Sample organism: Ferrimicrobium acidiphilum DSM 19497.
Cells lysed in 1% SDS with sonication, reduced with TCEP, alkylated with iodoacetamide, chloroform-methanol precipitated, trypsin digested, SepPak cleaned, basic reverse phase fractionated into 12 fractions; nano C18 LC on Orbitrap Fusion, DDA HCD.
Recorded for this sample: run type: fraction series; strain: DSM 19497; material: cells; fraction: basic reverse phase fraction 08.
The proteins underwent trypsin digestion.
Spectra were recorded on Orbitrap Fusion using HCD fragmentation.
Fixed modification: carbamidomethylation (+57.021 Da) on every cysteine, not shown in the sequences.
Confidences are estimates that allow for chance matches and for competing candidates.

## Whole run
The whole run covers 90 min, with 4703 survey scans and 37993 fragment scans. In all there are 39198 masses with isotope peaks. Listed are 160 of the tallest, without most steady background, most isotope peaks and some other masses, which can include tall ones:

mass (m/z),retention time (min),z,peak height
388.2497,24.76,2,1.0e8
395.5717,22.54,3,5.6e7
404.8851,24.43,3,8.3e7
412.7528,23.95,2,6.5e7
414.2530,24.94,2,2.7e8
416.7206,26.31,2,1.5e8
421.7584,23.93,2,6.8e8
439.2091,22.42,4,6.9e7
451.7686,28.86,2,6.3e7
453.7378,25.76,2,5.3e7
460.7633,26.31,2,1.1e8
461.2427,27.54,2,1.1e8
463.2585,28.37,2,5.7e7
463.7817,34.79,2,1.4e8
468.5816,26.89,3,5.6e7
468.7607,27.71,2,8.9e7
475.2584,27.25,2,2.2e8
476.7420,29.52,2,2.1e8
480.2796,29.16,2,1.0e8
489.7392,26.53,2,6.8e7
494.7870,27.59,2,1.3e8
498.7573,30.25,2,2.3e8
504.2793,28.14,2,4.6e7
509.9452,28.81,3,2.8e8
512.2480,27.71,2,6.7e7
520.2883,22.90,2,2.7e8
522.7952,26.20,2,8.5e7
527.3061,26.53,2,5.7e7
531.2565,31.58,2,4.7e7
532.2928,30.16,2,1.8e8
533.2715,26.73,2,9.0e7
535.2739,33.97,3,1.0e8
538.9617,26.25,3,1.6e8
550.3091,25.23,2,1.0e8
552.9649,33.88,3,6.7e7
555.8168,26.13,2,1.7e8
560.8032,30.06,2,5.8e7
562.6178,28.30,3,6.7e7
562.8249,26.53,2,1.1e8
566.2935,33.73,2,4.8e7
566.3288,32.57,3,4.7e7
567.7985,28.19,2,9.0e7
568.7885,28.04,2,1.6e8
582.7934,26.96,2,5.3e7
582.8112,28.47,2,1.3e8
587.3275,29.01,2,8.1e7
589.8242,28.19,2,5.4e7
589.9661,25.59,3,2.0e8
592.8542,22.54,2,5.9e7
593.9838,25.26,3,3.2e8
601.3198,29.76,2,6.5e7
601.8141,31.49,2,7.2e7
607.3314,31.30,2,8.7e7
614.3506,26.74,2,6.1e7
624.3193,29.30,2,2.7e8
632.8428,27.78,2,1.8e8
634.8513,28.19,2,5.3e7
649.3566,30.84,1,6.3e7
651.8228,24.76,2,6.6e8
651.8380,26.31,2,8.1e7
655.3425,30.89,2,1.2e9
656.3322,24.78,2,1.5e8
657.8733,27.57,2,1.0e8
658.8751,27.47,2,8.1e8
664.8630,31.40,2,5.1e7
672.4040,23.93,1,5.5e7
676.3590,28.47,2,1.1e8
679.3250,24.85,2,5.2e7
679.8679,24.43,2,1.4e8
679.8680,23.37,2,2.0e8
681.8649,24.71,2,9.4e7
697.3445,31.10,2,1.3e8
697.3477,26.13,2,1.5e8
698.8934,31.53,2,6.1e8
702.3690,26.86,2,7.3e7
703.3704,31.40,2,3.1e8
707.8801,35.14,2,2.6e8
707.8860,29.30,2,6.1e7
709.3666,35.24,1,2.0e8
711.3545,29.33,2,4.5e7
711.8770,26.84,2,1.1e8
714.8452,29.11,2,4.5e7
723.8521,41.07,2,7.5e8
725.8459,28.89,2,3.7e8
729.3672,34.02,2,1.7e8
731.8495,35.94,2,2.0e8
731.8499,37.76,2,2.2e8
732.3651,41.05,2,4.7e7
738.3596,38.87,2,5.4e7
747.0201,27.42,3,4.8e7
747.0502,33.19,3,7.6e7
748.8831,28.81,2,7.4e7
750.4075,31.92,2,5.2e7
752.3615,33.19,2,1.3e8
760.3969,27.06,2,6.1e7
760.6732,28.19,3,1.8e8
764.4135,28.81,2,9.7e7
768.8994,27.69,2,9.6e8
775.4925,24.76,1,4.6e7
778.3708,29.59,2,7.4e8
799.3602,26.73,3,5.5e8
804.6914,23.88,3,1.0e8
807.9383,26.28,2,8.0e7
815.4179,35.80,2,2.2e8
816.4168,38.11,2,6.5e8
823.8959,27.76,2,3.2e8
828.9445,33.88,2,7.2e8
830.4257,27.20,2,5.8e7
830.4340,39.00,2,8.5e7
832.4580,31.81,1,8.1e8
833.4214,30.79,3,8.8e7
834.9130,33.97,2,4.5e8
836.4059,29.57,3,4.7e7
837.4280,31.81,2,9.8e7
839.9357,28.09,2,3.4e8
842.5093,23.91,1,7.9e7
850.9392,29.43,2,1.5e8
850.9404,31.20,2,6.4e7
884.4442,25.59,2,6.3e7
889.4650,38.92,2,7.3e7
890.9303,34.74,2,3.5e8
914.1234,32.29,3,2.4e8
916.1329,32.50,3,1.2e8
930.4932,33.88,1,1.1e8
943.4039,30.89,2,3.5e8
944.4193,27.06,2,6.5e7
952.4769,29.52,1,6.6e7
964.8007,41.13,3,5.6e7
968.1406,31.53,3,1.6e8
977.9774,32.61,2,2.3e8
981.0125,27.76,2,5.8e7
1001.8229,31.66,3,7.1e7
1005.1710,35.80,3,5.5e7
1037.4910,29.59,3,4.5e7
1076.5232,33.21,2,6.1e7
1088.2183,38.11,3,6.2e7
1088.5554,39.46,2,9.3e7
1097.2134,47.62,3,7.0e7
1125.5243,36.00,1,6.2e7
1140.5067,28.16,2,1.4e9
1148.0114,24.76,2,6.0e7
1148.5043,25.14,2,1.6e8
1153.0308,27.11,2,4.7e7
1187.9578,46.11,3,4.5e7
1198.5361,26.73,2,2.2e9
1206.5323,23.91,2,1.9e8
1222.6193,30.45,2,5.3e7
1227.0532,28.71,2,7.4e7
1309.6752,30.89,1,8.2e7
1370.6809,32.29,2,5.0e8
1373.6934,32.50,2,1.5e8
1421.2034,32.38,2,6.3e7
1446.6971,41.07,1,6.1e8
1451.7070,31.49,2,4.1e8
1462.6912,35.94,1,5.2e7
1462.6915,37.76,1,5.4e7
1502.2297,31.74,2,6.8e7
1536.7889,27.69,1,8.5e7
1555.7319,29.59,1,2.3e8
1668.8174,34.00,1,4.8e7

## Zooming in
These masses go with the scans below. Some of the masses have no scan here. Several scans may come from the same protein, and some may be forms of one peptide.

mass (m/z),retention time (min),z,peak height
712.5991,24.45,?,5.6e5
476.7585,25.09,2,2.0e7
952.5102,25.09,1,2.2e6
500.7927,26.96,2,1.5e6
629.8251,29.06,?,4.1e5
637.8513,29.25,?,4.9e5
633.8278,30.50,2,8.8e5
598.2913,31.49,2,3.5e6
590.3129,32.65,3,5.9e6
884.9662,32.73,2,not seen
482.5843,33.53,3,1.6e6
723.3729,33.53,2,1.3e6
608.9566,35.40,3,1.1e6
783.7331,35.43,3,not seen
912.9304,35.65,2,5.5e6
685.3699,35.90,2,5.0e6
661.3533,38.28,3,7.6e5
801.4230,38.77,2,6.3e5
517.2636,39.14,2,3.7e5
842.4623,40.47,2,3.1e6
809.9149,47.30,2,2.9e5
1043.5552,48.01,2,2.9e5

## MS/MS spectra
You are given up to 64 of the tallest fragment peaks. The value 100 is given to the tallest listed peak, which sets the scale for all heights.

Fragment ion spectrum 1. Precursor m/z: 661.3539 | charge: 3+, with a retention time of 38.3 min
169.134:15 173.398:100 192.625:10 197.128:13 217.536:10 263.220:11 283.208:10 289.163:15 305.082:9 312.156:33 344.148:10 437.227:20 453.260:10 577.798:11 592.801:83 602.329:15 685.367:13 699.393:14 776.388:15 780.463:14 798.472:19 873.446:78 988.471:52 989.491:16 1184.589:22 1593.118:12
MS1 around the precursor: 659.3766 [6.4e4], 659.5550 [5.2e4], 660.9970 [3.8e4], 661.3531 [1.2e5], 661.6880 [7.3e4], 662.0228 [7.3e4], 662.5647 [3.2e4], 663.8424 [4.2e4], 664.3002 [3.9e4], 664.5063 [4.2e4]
Best candidate: LEETILVPVDPSSVVDNR (confidence 0.90)
Assignments: y11++ = 592.801, y8+ = 873.446, y9+ = 988.471, internal PVD = 312.156, y11+ = 1184.589, y8++ = 437.227, b7+ = 798.472, y2+ = 289.163, y5+ = 602.329, y7+ = 776.388, internal VP-CO = 169.134, b7-H2O+ = 780.463, b6+ = 699.393, internal VP = 197.128

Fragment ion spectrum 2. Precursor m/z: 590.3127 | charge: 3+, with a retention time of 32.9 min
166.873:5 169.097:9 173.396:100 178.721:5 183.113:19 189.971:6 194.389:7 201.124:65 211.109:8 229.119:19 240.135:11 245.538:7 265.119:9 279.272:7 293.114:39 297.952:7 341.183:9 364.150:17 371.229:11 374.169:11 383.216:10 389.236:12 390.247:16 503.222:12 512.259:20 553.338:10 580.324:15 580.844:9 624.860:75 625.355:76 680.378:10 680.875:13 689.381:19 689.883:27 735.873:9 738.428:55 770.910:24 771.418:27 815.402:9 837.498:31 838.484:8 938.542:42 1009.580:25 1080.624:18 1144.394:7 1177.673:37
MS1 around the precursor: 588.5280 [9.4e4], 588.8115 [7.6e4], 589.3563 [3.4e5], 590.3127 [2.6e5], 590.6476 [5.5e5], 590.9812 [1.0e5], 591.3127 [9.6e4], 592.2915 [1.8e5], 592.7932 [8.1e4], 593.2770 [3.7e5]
Best candidate: EVYEAPAATVLLEAHR (confidence 0.99)
Assignments: y12++ = 624.860, a2+ = 201.124, y6+ = 738.428, y8+ = 938.542, internal YE = 293.114, y11+ = 1177.673, y7+ = 837.498, y13++ isotope = 689.883, y14++ isotope = 771.418, y9+ = 1009.580, y14++ = 770.910, y4+ = 512.259, b2+ = 229.119, y13++ = 689.381, y10+ = 1080.624, internal YEA = 364.150, y13-H2O++ isotope = 680.875, internal APA = 240.135, b3-H2O+ = 374.169, y3+ = 383.216, internal PAATVL = 553.338, y13-H2O++ = 680.378, internal PAAT = 341.183, internal AP = 169.097, internal YE-CO = 265.119, b2-H2O+ = 211.109

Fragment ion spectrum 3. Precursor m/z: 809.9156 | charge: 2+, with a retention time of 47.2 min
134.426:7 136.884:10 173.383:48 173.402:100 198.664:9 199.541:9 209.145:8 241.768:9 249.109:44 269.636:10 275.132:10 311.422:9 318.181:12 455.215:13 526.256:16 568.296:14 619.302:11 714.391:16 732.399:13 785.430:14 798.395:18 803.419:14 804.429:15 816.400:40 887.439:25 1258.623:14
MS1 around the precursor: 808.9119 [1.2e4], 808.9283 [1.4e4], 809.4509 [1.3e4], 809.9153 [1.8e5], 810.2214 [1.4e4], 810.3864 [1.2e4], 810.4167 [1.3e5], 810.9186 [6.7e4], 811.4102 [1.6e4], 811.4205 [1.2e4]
Best candidate: GFLETALAPDEILTE (confidence 0.90)
Assignments: y2+ = 249.109, y7+ = 816.400, y8+ = 887.439, y7-H2O+ = 798.395, b7-H2O+ = 714.391, internal PDEIL = 568.296, b8-H2O+ = 785.430, b7+ = 732.399, internal PDEI = 455.215, b3+ = 318.181, b6+ = 619.302

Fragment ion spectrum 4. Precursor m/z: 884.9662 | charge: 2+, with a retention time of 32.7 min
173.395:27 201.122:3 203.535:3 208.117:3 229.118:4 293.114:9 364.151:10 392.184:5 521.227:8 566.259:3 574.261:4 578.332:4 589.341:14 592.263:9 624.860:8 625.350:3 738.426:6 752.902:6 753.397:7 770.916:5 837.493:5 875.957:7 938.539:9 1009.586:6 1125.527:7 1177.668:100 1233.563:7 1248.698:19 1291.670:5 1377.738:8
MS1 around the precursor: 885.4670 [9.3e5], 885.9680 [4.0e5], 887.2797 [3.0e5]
The same neutral mass as scan 2, in a different charge state and at about the same time. Shared peaks include scan 2's b2+, y6+, y7+, y8+, y9+, y11+, y12++ and y14++.
Best candidate: EVYEAPAATVLLEAHR (confidence 0.99)
Assignments: y11+ = 1177.668, y12+ = 1248.698, y11++ = 589.341, internal YEA = 364.151, y8+ = 938.539, internal YE = 293.114, b5+ = 592.263, y13+ = 1377.738, y12++ = 624.860, b4+ = 521.227, p-H2O++ = 875.957, y9+ = 1009.586, y6+ = 738.426, y7+ = 837.493, y14++ = 770.916, b3+ = 392.184, b2+ = 229.118, b5-H2O+ = 574.261, y5+ = 625.350, a2+ = 201.122

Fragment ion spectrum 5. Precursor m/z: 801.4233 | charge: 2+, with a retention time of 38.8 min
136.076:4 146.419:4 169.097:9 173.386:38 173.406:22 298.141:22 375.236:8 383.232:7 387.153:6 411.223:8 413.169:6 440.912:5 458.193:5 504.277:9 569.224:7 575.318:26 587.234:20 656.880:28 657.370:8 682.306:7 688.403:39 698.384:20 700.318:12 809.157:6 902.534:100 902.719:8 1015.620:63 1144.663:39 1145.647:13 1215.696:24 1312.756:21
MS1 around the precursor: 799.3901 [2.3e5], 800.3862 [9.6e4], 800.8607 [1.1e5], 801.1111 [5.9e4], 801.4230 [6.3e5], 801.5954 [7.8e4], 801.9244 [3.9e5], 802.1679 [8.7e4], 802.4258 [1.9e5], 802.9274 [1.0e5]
Best candidate: SSDPAEITILAESIR (confidence 0.99)
Assignments: y8+ = 902.534, y9+ = 1015.620, y6+ = 688.403, y10+ = 1144.663, y12++ = 656.880, y5+ = 575.318, y11+ = 1215.696, internal PAE = 298.141, y12+ = 1312.756, b6+ = 587.234, b7+ = 700.318, internal PA = 169.097, y4+ = 504.277, y3+ = 375.236, internal PAEI = 411.223, b6-H2O+ = 569.224, b7-H2O+ = 682.306, internal DPAE = 413.169, b4+ = 387.153, b5+ = 458.193

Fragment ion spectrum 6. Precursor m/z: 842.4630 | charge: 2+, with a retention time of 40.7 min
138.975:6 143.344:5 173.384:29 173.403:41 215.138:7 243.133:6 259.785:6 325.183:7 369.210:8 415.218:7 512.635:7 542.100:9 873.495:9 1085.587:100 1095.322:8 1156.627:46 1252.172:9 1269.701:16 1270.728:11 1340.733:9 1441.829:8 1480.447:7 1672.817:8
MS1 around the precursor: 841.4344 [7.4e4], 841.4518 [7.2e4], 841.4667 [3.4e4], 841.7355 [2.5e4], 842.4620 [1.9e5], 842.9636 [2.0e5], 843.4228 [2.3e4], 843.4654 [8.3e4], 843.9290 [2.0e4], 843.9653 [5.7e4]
Best candidate: LETALAPDEILTEIR (confidence 0.90)
Assignments: y9+ = 1085.587, y10+ = 1156.627, y11+ = 1269.701, y12+ = 1340.733, y7+ = 873.495, b4+ = 415.218, a2+ = 215.138, b2+ = 243.133

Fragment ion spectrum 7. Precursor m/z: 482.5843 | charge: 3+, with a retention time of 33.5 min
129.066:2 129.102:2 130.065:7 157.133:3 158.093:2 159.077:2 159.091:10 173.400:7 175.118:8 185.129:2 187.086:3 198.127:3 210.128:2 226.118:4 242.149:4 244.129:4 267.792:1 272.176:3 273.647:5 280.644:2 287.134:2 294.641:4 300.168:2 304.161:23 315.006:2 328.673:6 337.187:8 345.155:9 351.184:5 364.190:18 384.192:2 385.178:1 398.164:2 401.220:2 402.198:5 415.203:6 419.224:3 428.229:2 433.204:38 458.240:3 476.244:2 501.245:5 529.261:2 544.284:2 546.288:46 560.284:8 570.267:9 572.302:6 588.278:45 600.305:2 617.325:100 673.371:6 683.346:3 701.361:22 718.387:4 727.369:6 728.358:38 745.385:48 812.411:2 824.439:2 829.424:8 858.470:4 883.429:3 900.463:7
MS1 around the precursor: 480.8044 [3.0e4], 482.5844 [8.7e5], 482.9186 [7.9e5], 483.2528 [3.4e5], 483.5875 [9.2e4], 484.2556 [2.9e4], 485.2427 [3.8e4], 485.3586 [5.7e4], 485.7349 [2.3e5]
Best candidate: DKSAWLQALEER (confidence 0.99)
Assignments: y5+ = 617.325, y6+ = 745.385, y4+ = 546.288, b5+ = 588.278, y6-NH3+ = 728.358, y3+ = 433.204, y2+ = 304.161, b6+ = 701.361, y6-H2O++ = 364.190, immonium W = 159.091, b5-H2O+ = 570.267, internal SAW = 345.155, y1+ = 175.118, b7+ = 829.424, a5+ = 560.284, b8+ = 900.463, y6-H2O+ = 727.369, a6+ = 673.371, y4++ = 273.647, b6++ = 351.184, b4+ = 402.198, internal LQ = 242.149, b2-H2O+ = 226.118, b2+ = 244.129, b5++ = 294.641, y7+ = 858.470, b6-H2O+ = 683.346, internal WL-CO = 272.176, internal AL-CO = 157.133, internal SAWL = 458.240, b8-NH3+ = 883.429, internal WLQ = 428.229, y5-NH3+ = 600.305, y1-NH3+ = 158.093, internal SA = 159.077, b4-H2O+ = 384.192, internal AL = 185.129, y4-NH3+ = 529.261, internal WL = 300.168, y2-NH3+ = 287.134

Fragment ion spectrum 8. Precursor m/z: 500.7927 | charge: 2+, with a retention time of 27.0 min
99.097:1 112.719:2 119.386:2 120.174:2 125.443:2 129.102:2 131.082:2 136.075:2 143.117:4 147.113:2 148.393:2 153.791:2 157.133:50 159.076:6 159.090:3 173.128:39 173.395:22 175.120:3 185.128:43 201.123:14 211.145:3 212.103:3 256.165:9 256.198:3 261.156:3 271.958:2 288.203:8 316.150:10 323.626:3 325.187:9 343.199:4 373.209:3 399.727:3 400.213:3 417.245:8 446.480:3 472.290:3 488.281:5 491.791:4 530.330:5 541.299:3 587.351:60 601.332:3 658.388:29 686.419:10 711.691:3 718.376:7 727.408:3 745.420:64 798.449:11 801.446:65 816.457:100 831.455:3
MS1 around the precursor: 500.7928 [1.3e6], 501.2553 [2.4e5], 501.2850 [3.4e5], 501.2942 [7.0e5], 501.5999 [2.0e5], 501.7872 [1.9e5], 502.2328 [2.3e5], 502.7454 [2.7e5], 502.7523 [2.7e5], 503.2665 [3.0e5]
Best candidate: ALASAGIEIR (confidence 0.99)
Assignments: y8+ = 816.457, y7+ = 745.420, y5+ = 587.351, a2+ = 157.133, b2+ = 185.128, y6+ = 658.388, y8-H2O+ = 798.449, b3+ = 256.165, b4-H2O+ = 325.187, y3+ = 417.245, y2+ = 288.203, internal AS = 159.076, y4+ = 530.330, p-H2O++ = 491.791, b4+ = 343.199, y1+ = 175.120, y8-H2O++ = 399.727, y7-H2O+ = 727.408, internal AS-CO = 131.082
Further peaks fit a co-eluting peptide: SLDVVNLNK/2 at m/z 501.28, with y1+ = 147.113, b2+ = 201.123, y2+ = 261.156, b3+ = 316.150, y4+ = 488.281, y6+ = 686.419, y7+ = 801.446

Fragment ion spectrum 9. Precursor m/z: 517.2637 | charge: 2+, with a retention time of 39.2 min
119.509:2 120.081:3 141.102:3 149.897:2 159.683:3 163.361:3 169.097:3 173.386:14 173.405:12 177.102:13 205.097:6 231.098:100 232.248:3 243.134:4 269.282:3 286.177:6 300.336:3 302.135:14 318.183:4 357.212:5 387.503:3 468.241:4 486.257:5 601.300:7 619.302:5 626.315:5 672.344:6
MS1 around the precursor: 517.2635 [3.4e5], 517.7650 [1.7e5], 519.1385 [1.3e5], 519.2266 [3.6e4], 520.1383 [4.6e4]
Compared with scan 3, this peptide measures about 585.30 Da lighter. Shared peaks include that scan's b3+ and b6+. Shifted by that mass: that scan's y7+ to 231.098 (y2+ here), y8+ to 302.135 (y3+ here).
Best candidate: GFLETALAPD (confidence 0.99)
Assignments: y2+ = 231.098, y3+ = 302.135, a2+ = 177.102, b6-H2O+ = 601.300, b2+ = 205.097, internal TAL = 286.177, b6+ = 619.302, internal TALA = 357.212, y5+ = 486.257, b3+ = 318.183, y5-H2O+ = 468.241, internal LE = 243.134, internal AP-CO = 141.102, internal AP = 169.097, immonium F = 120.081

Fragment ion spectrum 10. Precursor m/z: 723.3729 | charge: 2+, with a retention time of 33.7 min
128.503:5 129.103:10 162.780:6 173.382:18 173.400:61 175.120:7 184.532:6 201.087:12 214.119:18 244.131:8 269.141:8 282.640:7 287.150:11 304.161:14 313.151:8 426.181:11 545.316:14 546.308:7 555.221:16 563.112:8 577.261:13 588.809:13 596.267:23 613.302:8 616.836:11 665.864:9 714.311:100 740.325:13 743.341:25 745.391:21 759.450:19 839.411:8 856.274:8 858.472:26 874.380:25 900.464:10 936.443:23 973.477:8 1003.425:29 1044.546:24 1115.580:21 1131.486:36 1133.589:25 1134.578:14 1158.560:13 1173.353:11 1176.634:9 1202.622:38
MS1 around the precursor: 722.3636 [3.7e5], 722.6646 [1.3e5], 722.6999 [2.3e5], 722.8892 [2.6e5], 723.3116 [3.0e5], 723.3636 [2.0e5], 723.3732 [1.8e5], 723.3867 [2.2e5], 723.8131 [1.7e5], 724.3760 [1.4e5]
The same neutral mass as scan 7, at another charge and at about the same time. Recurring here: that scan's b2+, b8+, y1+, y2+, y6+ and y7+.
Best candidate: DKSAWLQALEER (confidence 0.99)
Assignments: y10+ = 1202.622, y7+ = 858.472, y8+ = 1044.546, y6+ = 745.391, y9+ = 1115.580, y2+ = 304.161, b8+ = 900.464, y11++ = 665.864, b3-H2O+ = 313.151, b2+ = 244.131, y1+ = 175.120
Further peaks fit a co-eluting peptide: QWQEMFYEER/2 at m/z 723.31, with y4+ = 596.267, y5+ = 743.341, y6+ = 874.380, y7+ = 1003.425, y8+ = 1131.486

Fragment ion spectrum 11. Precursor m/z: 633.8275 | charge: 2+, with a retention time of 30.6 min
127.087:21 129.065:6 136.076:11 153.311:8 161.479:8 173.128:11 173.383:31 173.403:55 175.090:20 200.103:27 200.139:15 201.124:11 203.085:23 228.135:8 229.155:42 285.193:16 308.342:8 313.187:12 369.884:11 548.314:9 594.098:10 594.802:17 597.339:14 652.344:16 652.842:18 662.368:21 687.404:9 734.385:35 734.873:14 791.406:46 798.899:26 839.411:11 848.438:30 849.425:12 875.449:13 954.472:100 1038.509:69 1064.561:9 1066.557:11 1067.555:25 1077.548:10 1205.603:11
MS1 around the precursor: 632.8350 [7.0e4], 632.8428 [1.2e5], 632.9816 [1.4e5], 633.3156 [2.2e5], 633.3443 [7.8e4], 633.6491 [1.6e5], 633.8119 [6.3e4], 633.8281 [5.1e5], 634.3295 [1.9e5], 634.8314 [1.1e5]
Best candidate: AGALYENRYPL (confidence 0.99)
Assignments: y7+ = 954.472, b9+ = 1038.509, y6+ = 791.406, y2+ = 229.155, b3+ = 200.103, y8+ = 1067.555, y5+ = 662.368, a4+ = 285.193, b8+ = 875.449, b4+ = 313.187, immonium Y = 136.076, y4+ = 548.314, b2+ = 129.065

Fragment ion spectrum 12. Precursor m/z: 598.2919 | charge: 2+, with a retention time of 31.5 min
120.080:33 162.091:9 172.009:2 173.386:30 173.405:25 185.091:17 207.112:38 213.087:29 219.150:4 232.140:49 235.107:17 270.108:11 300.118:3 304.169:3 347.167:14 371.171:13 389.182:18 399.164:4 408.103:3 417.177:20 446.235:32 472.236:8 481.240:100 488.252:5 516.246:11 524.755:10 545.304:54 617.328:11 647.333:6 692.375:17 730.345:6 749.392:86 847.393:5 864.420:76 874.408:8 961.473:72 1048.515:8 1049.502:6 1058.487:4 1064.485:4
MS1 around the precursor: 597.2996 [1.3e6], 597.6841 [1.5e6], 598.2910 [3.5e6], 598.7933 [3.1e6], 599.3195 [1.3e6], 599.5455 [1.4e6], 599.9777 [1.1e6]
Best candidate: FSPN[Deamidated]GFVVDGR (confidence 0.99)
Assignments: y9++ = 481.240, y7+ = 749.392, y8+ = 864.420, y9+ = 961.473, y5+ = 545.304, y2+ = 232.140, a2+ = 207.112, immonium F = 120.080, y4+ = 446.235, internal PN[Deamidated] = 213.087, internal PN[Deamidated]GF = 417.177, internal SP = 185.091, y6+ = 692.375, b2+ = 235.107, y3+ = 347.167, internal PN[Deamidated]G = 270.108, y10-NH3++ = 516.246, y10++ = 524.755, y10+ = 1048.515, y9-H2O++ = 472.236, y8-NH3+ = 847.393, internal SPN[Deamidated] = 300.118

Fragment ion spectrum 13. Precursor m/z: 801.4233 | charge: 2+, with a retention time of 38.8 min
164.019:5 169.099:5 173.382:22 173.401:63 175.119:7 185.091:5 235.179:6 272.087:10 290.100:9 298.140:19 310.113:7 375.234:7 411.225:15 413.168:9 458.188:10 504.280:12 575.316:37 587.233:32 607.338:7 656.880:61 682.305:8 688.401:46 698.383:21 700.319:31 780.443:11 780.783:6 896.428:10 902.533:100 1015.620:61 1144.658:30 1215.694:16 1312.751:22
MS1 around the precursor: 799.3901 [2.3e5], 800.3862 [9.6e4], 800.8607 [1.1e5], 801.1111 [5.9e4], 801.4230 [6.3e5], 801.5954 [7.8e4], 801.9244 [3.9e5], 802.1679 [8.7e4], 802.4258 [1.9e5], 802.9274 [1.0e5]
Same precursor as scan 5 and at about the same time. Recurring here: scan 5's y5+, y6+, y8+, y9+, y10+, y11+, y12+ and y12++.
Best candidate: SSDPAEITILAESIR (confidence 0.99)
Assignments: y8+ = 902.533, y12++ = 656.880, y9+ = 1015.620, y6+ = 688.401, y5+ = 575.316, b6+ = 587.233, b7+ = 700.319, y10+ = 1144.658, y12+ = 1312.751, internal PAE = 298.140, y11+ = 1215.694, internal PAEI = 411.225, y4+ = 504.280, b9-H2O+ = 896.428, b5+ = 458.188, b3-H2O+ = 272.087, internal DPAE = 413.168, b3+ = 290.100, b7-H2O+ = 682.305, y1+ = 175.119, y3+ = 375.234, internal PA = 169.099

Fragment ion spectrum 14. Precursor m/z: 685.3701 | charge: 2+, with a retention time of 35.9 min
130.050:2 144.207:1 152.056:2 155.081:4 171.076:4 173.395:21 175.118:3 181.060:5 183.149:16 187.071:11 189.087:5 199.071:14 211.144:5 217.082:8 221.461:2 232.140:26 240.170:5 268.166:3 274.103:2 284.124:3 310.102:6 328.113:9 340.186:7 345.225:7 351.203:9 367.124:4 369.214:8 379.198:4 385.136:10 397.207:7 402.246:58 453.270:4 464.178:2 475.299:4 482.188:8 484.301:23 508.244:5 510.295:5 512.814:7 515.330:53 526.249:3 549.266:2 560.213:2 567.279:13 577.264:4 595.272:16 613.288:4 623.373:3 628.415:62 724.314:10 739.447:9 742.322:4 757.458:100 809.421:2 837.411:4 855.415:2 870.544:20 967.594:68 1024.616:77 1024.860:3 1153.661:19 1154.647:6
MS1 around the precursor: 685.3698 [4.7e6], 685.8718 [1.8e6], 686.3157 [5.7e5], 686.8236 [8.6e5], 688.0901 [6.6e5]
Best candidate: Q[Deamidated]SEGPIEIIGIGR (confidence 0.99)
Assignments: y7+ = 757.458, y10+ = 1024.616, y9+ = 967.594, y6+ = 628.415, y4+ = 402.246, y5+ = 515.330, y2+ = 232.140, y9++ = 484.301, y8+ = 870.544, y11+ = 1153.661, internal PI-CO = 183.149, b6-H2O+ = 595.272, b2-H2O+ = 199.071, internal EG = 187.071, b4-H2O+ = 385.136, b7-H2O+ = 724.314, b3-H2O+ = 328.113, y7-H2O+ = 739.447, b5-H2O+ = 482.188, b2+ = 217.082, internal PIE = 340.186, y10++ = 512.814, y3+ = 345.225, internal EGPI = 397.207, internal PI = 211.144, a2+ = 189.087, internal PIEI = 453.270, internal GP = 155.081, b7+ = 742.322, b6+ = 613.288, y9-H2O++ = 475.299, internal GPI = 268.166, y1+ = 175.118, internal EGP = 284.124, internal PIEIIG = 623.373, b8+ = 855.415, internal SEG = 274.103

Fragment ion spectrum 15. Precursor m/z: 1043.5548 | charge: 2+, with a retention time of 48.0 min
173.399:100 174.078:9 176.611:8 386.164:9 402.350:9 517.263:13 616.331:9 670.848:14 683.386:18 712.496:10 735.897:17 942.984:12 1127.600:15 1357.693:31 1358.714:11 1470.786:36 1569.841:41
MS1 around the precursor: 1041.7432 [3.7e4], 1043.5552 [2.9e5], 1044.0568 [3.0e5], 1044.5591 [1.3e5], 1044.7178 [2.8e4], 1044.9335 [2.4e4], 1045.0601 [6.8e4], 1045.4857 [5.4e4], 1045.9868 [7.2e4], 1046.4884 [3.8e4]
Best candidate: VRQDAITTEITEIVGGAEAL (confidence 0.90)
Assignments: b14+ = 1569.841, b13+ = 1470.786, b12+ = 1357.693, b6+ = 683.386, b13++ = 735.897, b10+ = 1127.600, b12-NH3++ = 670.848, y6+ = 517.263, y7+ = 616.331

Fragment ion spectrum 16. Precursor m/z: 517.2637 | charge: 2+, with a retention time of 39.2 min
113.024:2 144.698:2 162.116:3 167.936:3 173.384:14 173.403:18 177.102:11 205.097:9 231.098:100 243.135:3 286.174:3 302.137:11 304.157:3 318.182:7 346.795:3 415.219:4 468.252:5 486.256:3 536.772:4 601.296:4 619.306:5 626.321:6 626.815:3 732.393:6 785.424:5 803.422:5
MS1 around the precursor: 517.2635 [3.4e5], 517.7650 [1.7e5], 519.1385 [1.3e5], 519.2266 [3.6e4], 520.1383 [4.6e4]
The same precursor as scan 9 and at about the same time. Shared peaks include scan 9's b2+, b3+, b6+, y2+, y3+ and y5+.
Best candidate: GFLETALAPD (confidence 0.99)
Assignments: y2+ = 231.098, a2+ = 177.102, y3+ = 302.137, b2+ = 205.097, b3+ = 318.182, b7+ = 732.393, b8-H2O+ = 785.424, b6+ = 619.306, b6-H2O+ = 601.296, y4+ = 415.219, y5+ = 486.256, internal LE = 243.135, internal TAL = 286.174

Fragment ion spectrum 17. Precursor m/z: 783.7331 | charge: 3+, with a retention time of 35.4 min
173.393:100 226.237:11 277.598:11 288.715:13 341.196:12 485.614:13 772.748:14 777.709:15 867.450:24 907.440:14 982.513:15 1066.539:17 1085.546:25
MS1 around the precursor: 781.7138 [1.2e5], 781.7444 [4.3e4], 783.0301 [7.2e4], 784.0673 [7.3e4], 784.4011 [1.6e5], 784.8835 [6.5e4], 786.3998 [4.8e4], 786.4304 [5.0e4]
Best candidate: SNALLDKVEDPTQAIDLSYEK (confidence 0.60)
Assignments: b10+ = 1085.546, y7+ = 867.450, y9+ = 1066.539, y17++ = 982.513

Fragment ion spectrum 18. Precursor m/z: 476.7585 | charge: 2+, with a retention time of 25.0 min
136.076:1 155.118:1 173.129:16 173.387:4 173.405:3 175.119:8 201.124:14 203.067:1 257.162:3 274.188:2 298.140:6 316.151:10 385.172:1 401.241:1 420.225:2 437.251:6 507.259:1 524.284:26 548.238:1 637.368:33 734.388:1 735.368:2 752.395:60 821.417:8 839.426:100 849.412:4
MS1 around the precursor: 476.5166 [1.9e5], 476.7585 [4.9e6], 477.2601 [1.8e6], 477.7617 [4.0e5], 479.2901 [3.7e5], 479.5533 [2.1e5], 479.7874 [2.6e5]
Best candidate: ISDLSYVR (confidence 0.99)
Assignments: y7+ = 839.426, y6+ = 752.395, y5+ = 637.368, y4+ = 524.284, a2+ = 173.129, b2+ = 201.124, b3+ = 316.151, y7-H2O+ = 821.417, y1+ = 175.119, b3-H2O+ = 298.140, y3+ = 437.251, y2-NH3+ = 257.162, y2+ = 274.188, y6-NH3+ = 735.368, y6-H2O+ = 734.388, y4-NH3+ = 507.259, internal SD = 203.067, immonium Y = 136.076

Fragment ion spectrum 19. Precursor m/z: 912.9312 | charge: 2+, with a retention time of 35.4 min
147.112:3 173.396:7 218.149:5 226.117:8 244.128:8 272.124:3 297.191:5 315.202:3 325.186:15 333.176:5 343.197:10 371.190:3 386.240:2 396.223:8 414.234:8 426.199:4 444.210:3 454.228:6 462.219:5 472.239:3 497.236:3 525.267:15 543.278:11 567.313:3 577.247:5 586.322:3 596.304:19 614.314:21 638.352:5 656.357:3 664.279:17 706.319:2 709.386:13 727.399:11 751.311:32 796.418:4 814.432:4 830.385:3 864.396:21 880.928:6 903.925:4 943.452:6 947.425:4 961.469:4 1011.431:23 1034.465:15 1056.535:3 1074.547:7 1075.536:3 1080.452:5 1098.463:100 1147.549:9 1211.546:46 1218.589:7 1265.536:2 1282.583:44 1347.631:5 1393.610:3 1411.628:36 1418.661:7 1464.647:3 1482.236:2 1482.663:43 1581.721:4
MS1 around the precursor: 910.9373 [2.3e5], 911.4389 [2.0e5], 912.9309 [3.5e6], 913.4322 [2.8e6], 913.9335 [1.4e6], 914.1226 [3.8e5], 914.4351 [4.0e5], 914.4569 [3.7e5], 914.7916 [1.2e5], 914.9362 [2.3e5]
Best candidate: AATVAEAISM[Oxidation]LSSDEDAK (confidence 0.99)
Assignments: y10+ = 1098.463, y11+ = 1211.546, y12+ = 1282.583, y14+ = 1482.663, y13+ = 1411.628, y7+ = 751.311, y9+ = 1011.431, b7+ = 614.314, y8+ = 864.396, b7-H2O+ = 596.304, y6+ = 664.279, b4-H2O+ = 325.186, b6-H2O+ = 525.267, y10-CH4SO+ = 1034.465, b8-H2O+ = 709.386, b6+ = 543.278, b8+ = 727.399, b4+ = 343.197, y11-CH4SO+ = 1147.549, b5-H2O+ = 396.223, b3+ = 244.128, b3-H2O+ = 226.117, b5+ = 414.234, y12-CH4SO+ = 1218.589, b11+ = 1074.547, y14-CH4SO+ = 1418.661, b10-H2O+ = 943.452, p-CH4SO++ = 880.928, y4+ = 462.219, y5+ = 577.247, y10-H2O+ = 1080.452, y2+ = 218.149, y3+ = 333.176, y13-CH4SO+ = 1347.631, p-H2O++ = 903.925, y15+ = 1581.721, b9-H2O+ = 796.418, y9-CH4SO+ = 947.425, b10+ = 961.469, b9+ = 814.432, b11-H2O+ = 1056.535, a4+ = 315.202, internal VAEA = 371.190, y13-H2O+ = 1393.610, y1+ = 147.112, internal AEA = 272.124, a7+ = 586.322, y14-H2O+ = 1464.647, y4-H2O+ = 444.210, a5+ = 386.240, y13++ = 706.319

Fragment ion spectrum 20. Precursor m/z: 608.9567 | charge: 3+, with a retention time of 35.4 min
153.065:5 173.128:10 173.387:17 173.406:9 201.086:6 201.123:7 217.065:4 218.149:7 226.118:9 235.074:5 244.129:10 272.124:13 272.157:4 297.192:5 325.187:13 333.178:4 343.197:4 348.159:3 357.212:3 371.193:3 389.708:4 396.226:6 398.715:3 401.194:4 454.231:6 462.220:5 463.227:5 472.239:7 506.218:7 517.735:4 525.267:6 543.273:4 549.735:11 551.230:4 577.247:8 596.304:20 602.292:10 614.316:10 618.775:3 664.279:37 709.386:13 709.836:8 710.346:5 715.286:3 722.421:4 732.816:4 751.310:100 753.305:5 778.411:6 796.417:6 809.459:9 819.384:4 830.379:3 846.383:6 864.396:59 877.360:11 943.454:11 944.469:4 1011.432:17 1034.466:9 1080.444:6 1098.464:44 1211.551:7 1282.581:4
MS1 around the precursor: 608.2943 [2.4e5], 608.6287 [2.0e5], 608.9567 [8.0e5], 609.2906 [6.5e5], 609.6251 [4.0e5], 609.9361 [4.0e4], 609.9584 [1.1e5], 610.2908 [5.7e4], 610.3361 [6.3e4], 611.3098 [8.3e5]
Same neutral mass as scan 19, at another charge and at about the same time. Shared peaks include scan 19's y5+, y6+, y7+, y8+, y9+, y10+, y11+ and y12+.
Best candidate: AATVAEAISM[Oxidation]LSSDEDAK (confidence 0.99)
Assignments: y7+ = 751.310, y8+ = 864.396, y10+ = 1098.464, y6+ = 664.279, b7-H2O+ = 596.304, y9+ = 1011.432, b8-H2O+ = 709.386, b4-H2O+ = 325.187, internal AEA = 272.124, b10-H2O+ = 943.454, y10++ = 549.735, b7+ = 614.316, b3+ = 244.129, b3-H2O+ = 226.118, y10-CH4SO+ = 1034.466, y5+ = 577.247, y2+ = 218.149, y9++ = 506.218, y11+ = 1211.551, y2-NH3+ = 201.123, b9-H2O+ = 796.417, b5-H2O+ = 396.226, internal AE = 201.086, y10-H2O+ = 1080.444, b6-H2O+ = 525.267, y8-H2O+ = 846.383, internal SM[Oxidation] = 235.074, y4+ = 462.220, b6+ = 543.273, b4+ = 343.197, internal SM[Oxidation]-H2O = 217.065, y12+ = 1282.581, y10-CH4SO++ = 517.735, y3+ = 333.178, internal VAEA = 371.193, internal ISM[Oxidation] = 348.159

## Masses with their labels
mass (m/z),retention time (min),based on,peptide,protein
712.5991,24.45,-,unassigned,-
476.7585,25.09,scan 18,ISDLSYVR,cutM1
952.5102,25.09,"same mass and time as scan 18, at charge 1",ISDLSYVR,cutM1
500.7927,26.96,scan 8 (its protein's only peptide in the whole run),ALASAGIEIR,rpsK (rests on one peptide)
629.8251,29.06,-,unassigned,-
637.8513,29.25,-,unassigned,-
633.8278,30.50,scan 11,AGALYENRYPL,argG
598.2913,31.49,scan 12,FSPN[Deamidated]GFVVDGR,argG
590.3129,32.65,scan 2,EVYEAPAATVLLEAHR,argG
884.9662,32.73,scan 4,EVYEAPAATVLLEAHR,argG
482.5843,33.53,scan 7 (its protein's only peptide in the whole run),DKSAWLQALEER,Uncharacterized protein (A0A0D8FSZ4) (rests on one peptide)
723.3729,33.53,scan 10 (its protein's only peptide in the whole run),DKSAWLQALEER,Uncharacterized protein (A0A0D8FSZ4) (rests on one peptide)
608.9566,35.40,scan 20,AATVAEAISM[Oxidation]LSSDEDAK,cutM1
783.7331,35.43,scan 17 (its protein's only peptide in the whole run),SNALLDKVEDPTQAIDLSYEK (uncertain),"PspA-associated domain-containing protein (A0A0D8FYD5), if the peptide is right (rests on one peptide)"
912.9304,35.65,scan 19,AATVAEAISM[Oxidation]LSSDEDAK,cutM1
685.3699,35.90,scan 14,Q[Deamidated]SEGPIEIIGIGR,atpG
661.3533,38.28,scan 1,LEETILVPVDPSSVVDNR,atpG
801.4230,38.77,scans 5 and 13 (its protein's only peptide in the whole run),SSDPAEITILAESIR,Hemerythrin HHE cation binding domain protein (A0A0D8FV30) (rests on one peptide)
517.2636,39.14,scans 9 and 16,GFLETALAPD,cutM1
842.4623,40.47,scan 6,LETALAPDEILTEIR,cutM1
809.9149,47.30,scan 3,GFLETALAPDEILTE,cutM1
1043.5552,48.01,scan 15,VRQDAITTEITEIVGGAEAL,atpG

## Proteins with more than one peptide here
- Scans 1, 14 and 15: 3 peptides of ATP synthase gamma chain (atpG, A0A0D8FW94). These scans cover residues 106-118, 181-198 and 269-288 of its 300 residues.
- Scans 2, 4, 11 and 12: 3 peptides of Argininosuccinate synthase (argG, A0A0D8FSV4). These scans cover residues 78-88, 266-281 and 339-349 of its 397 residues.
- Scans 3, 6, 9, 16, 18, 19 and 20: 5 peptides of Carbon monoxide dehydrogenase medium chain (cutM1, A0A0D8FX23). These scans cover residues 11-28, 56-63 and 154-170 of its 270 residues.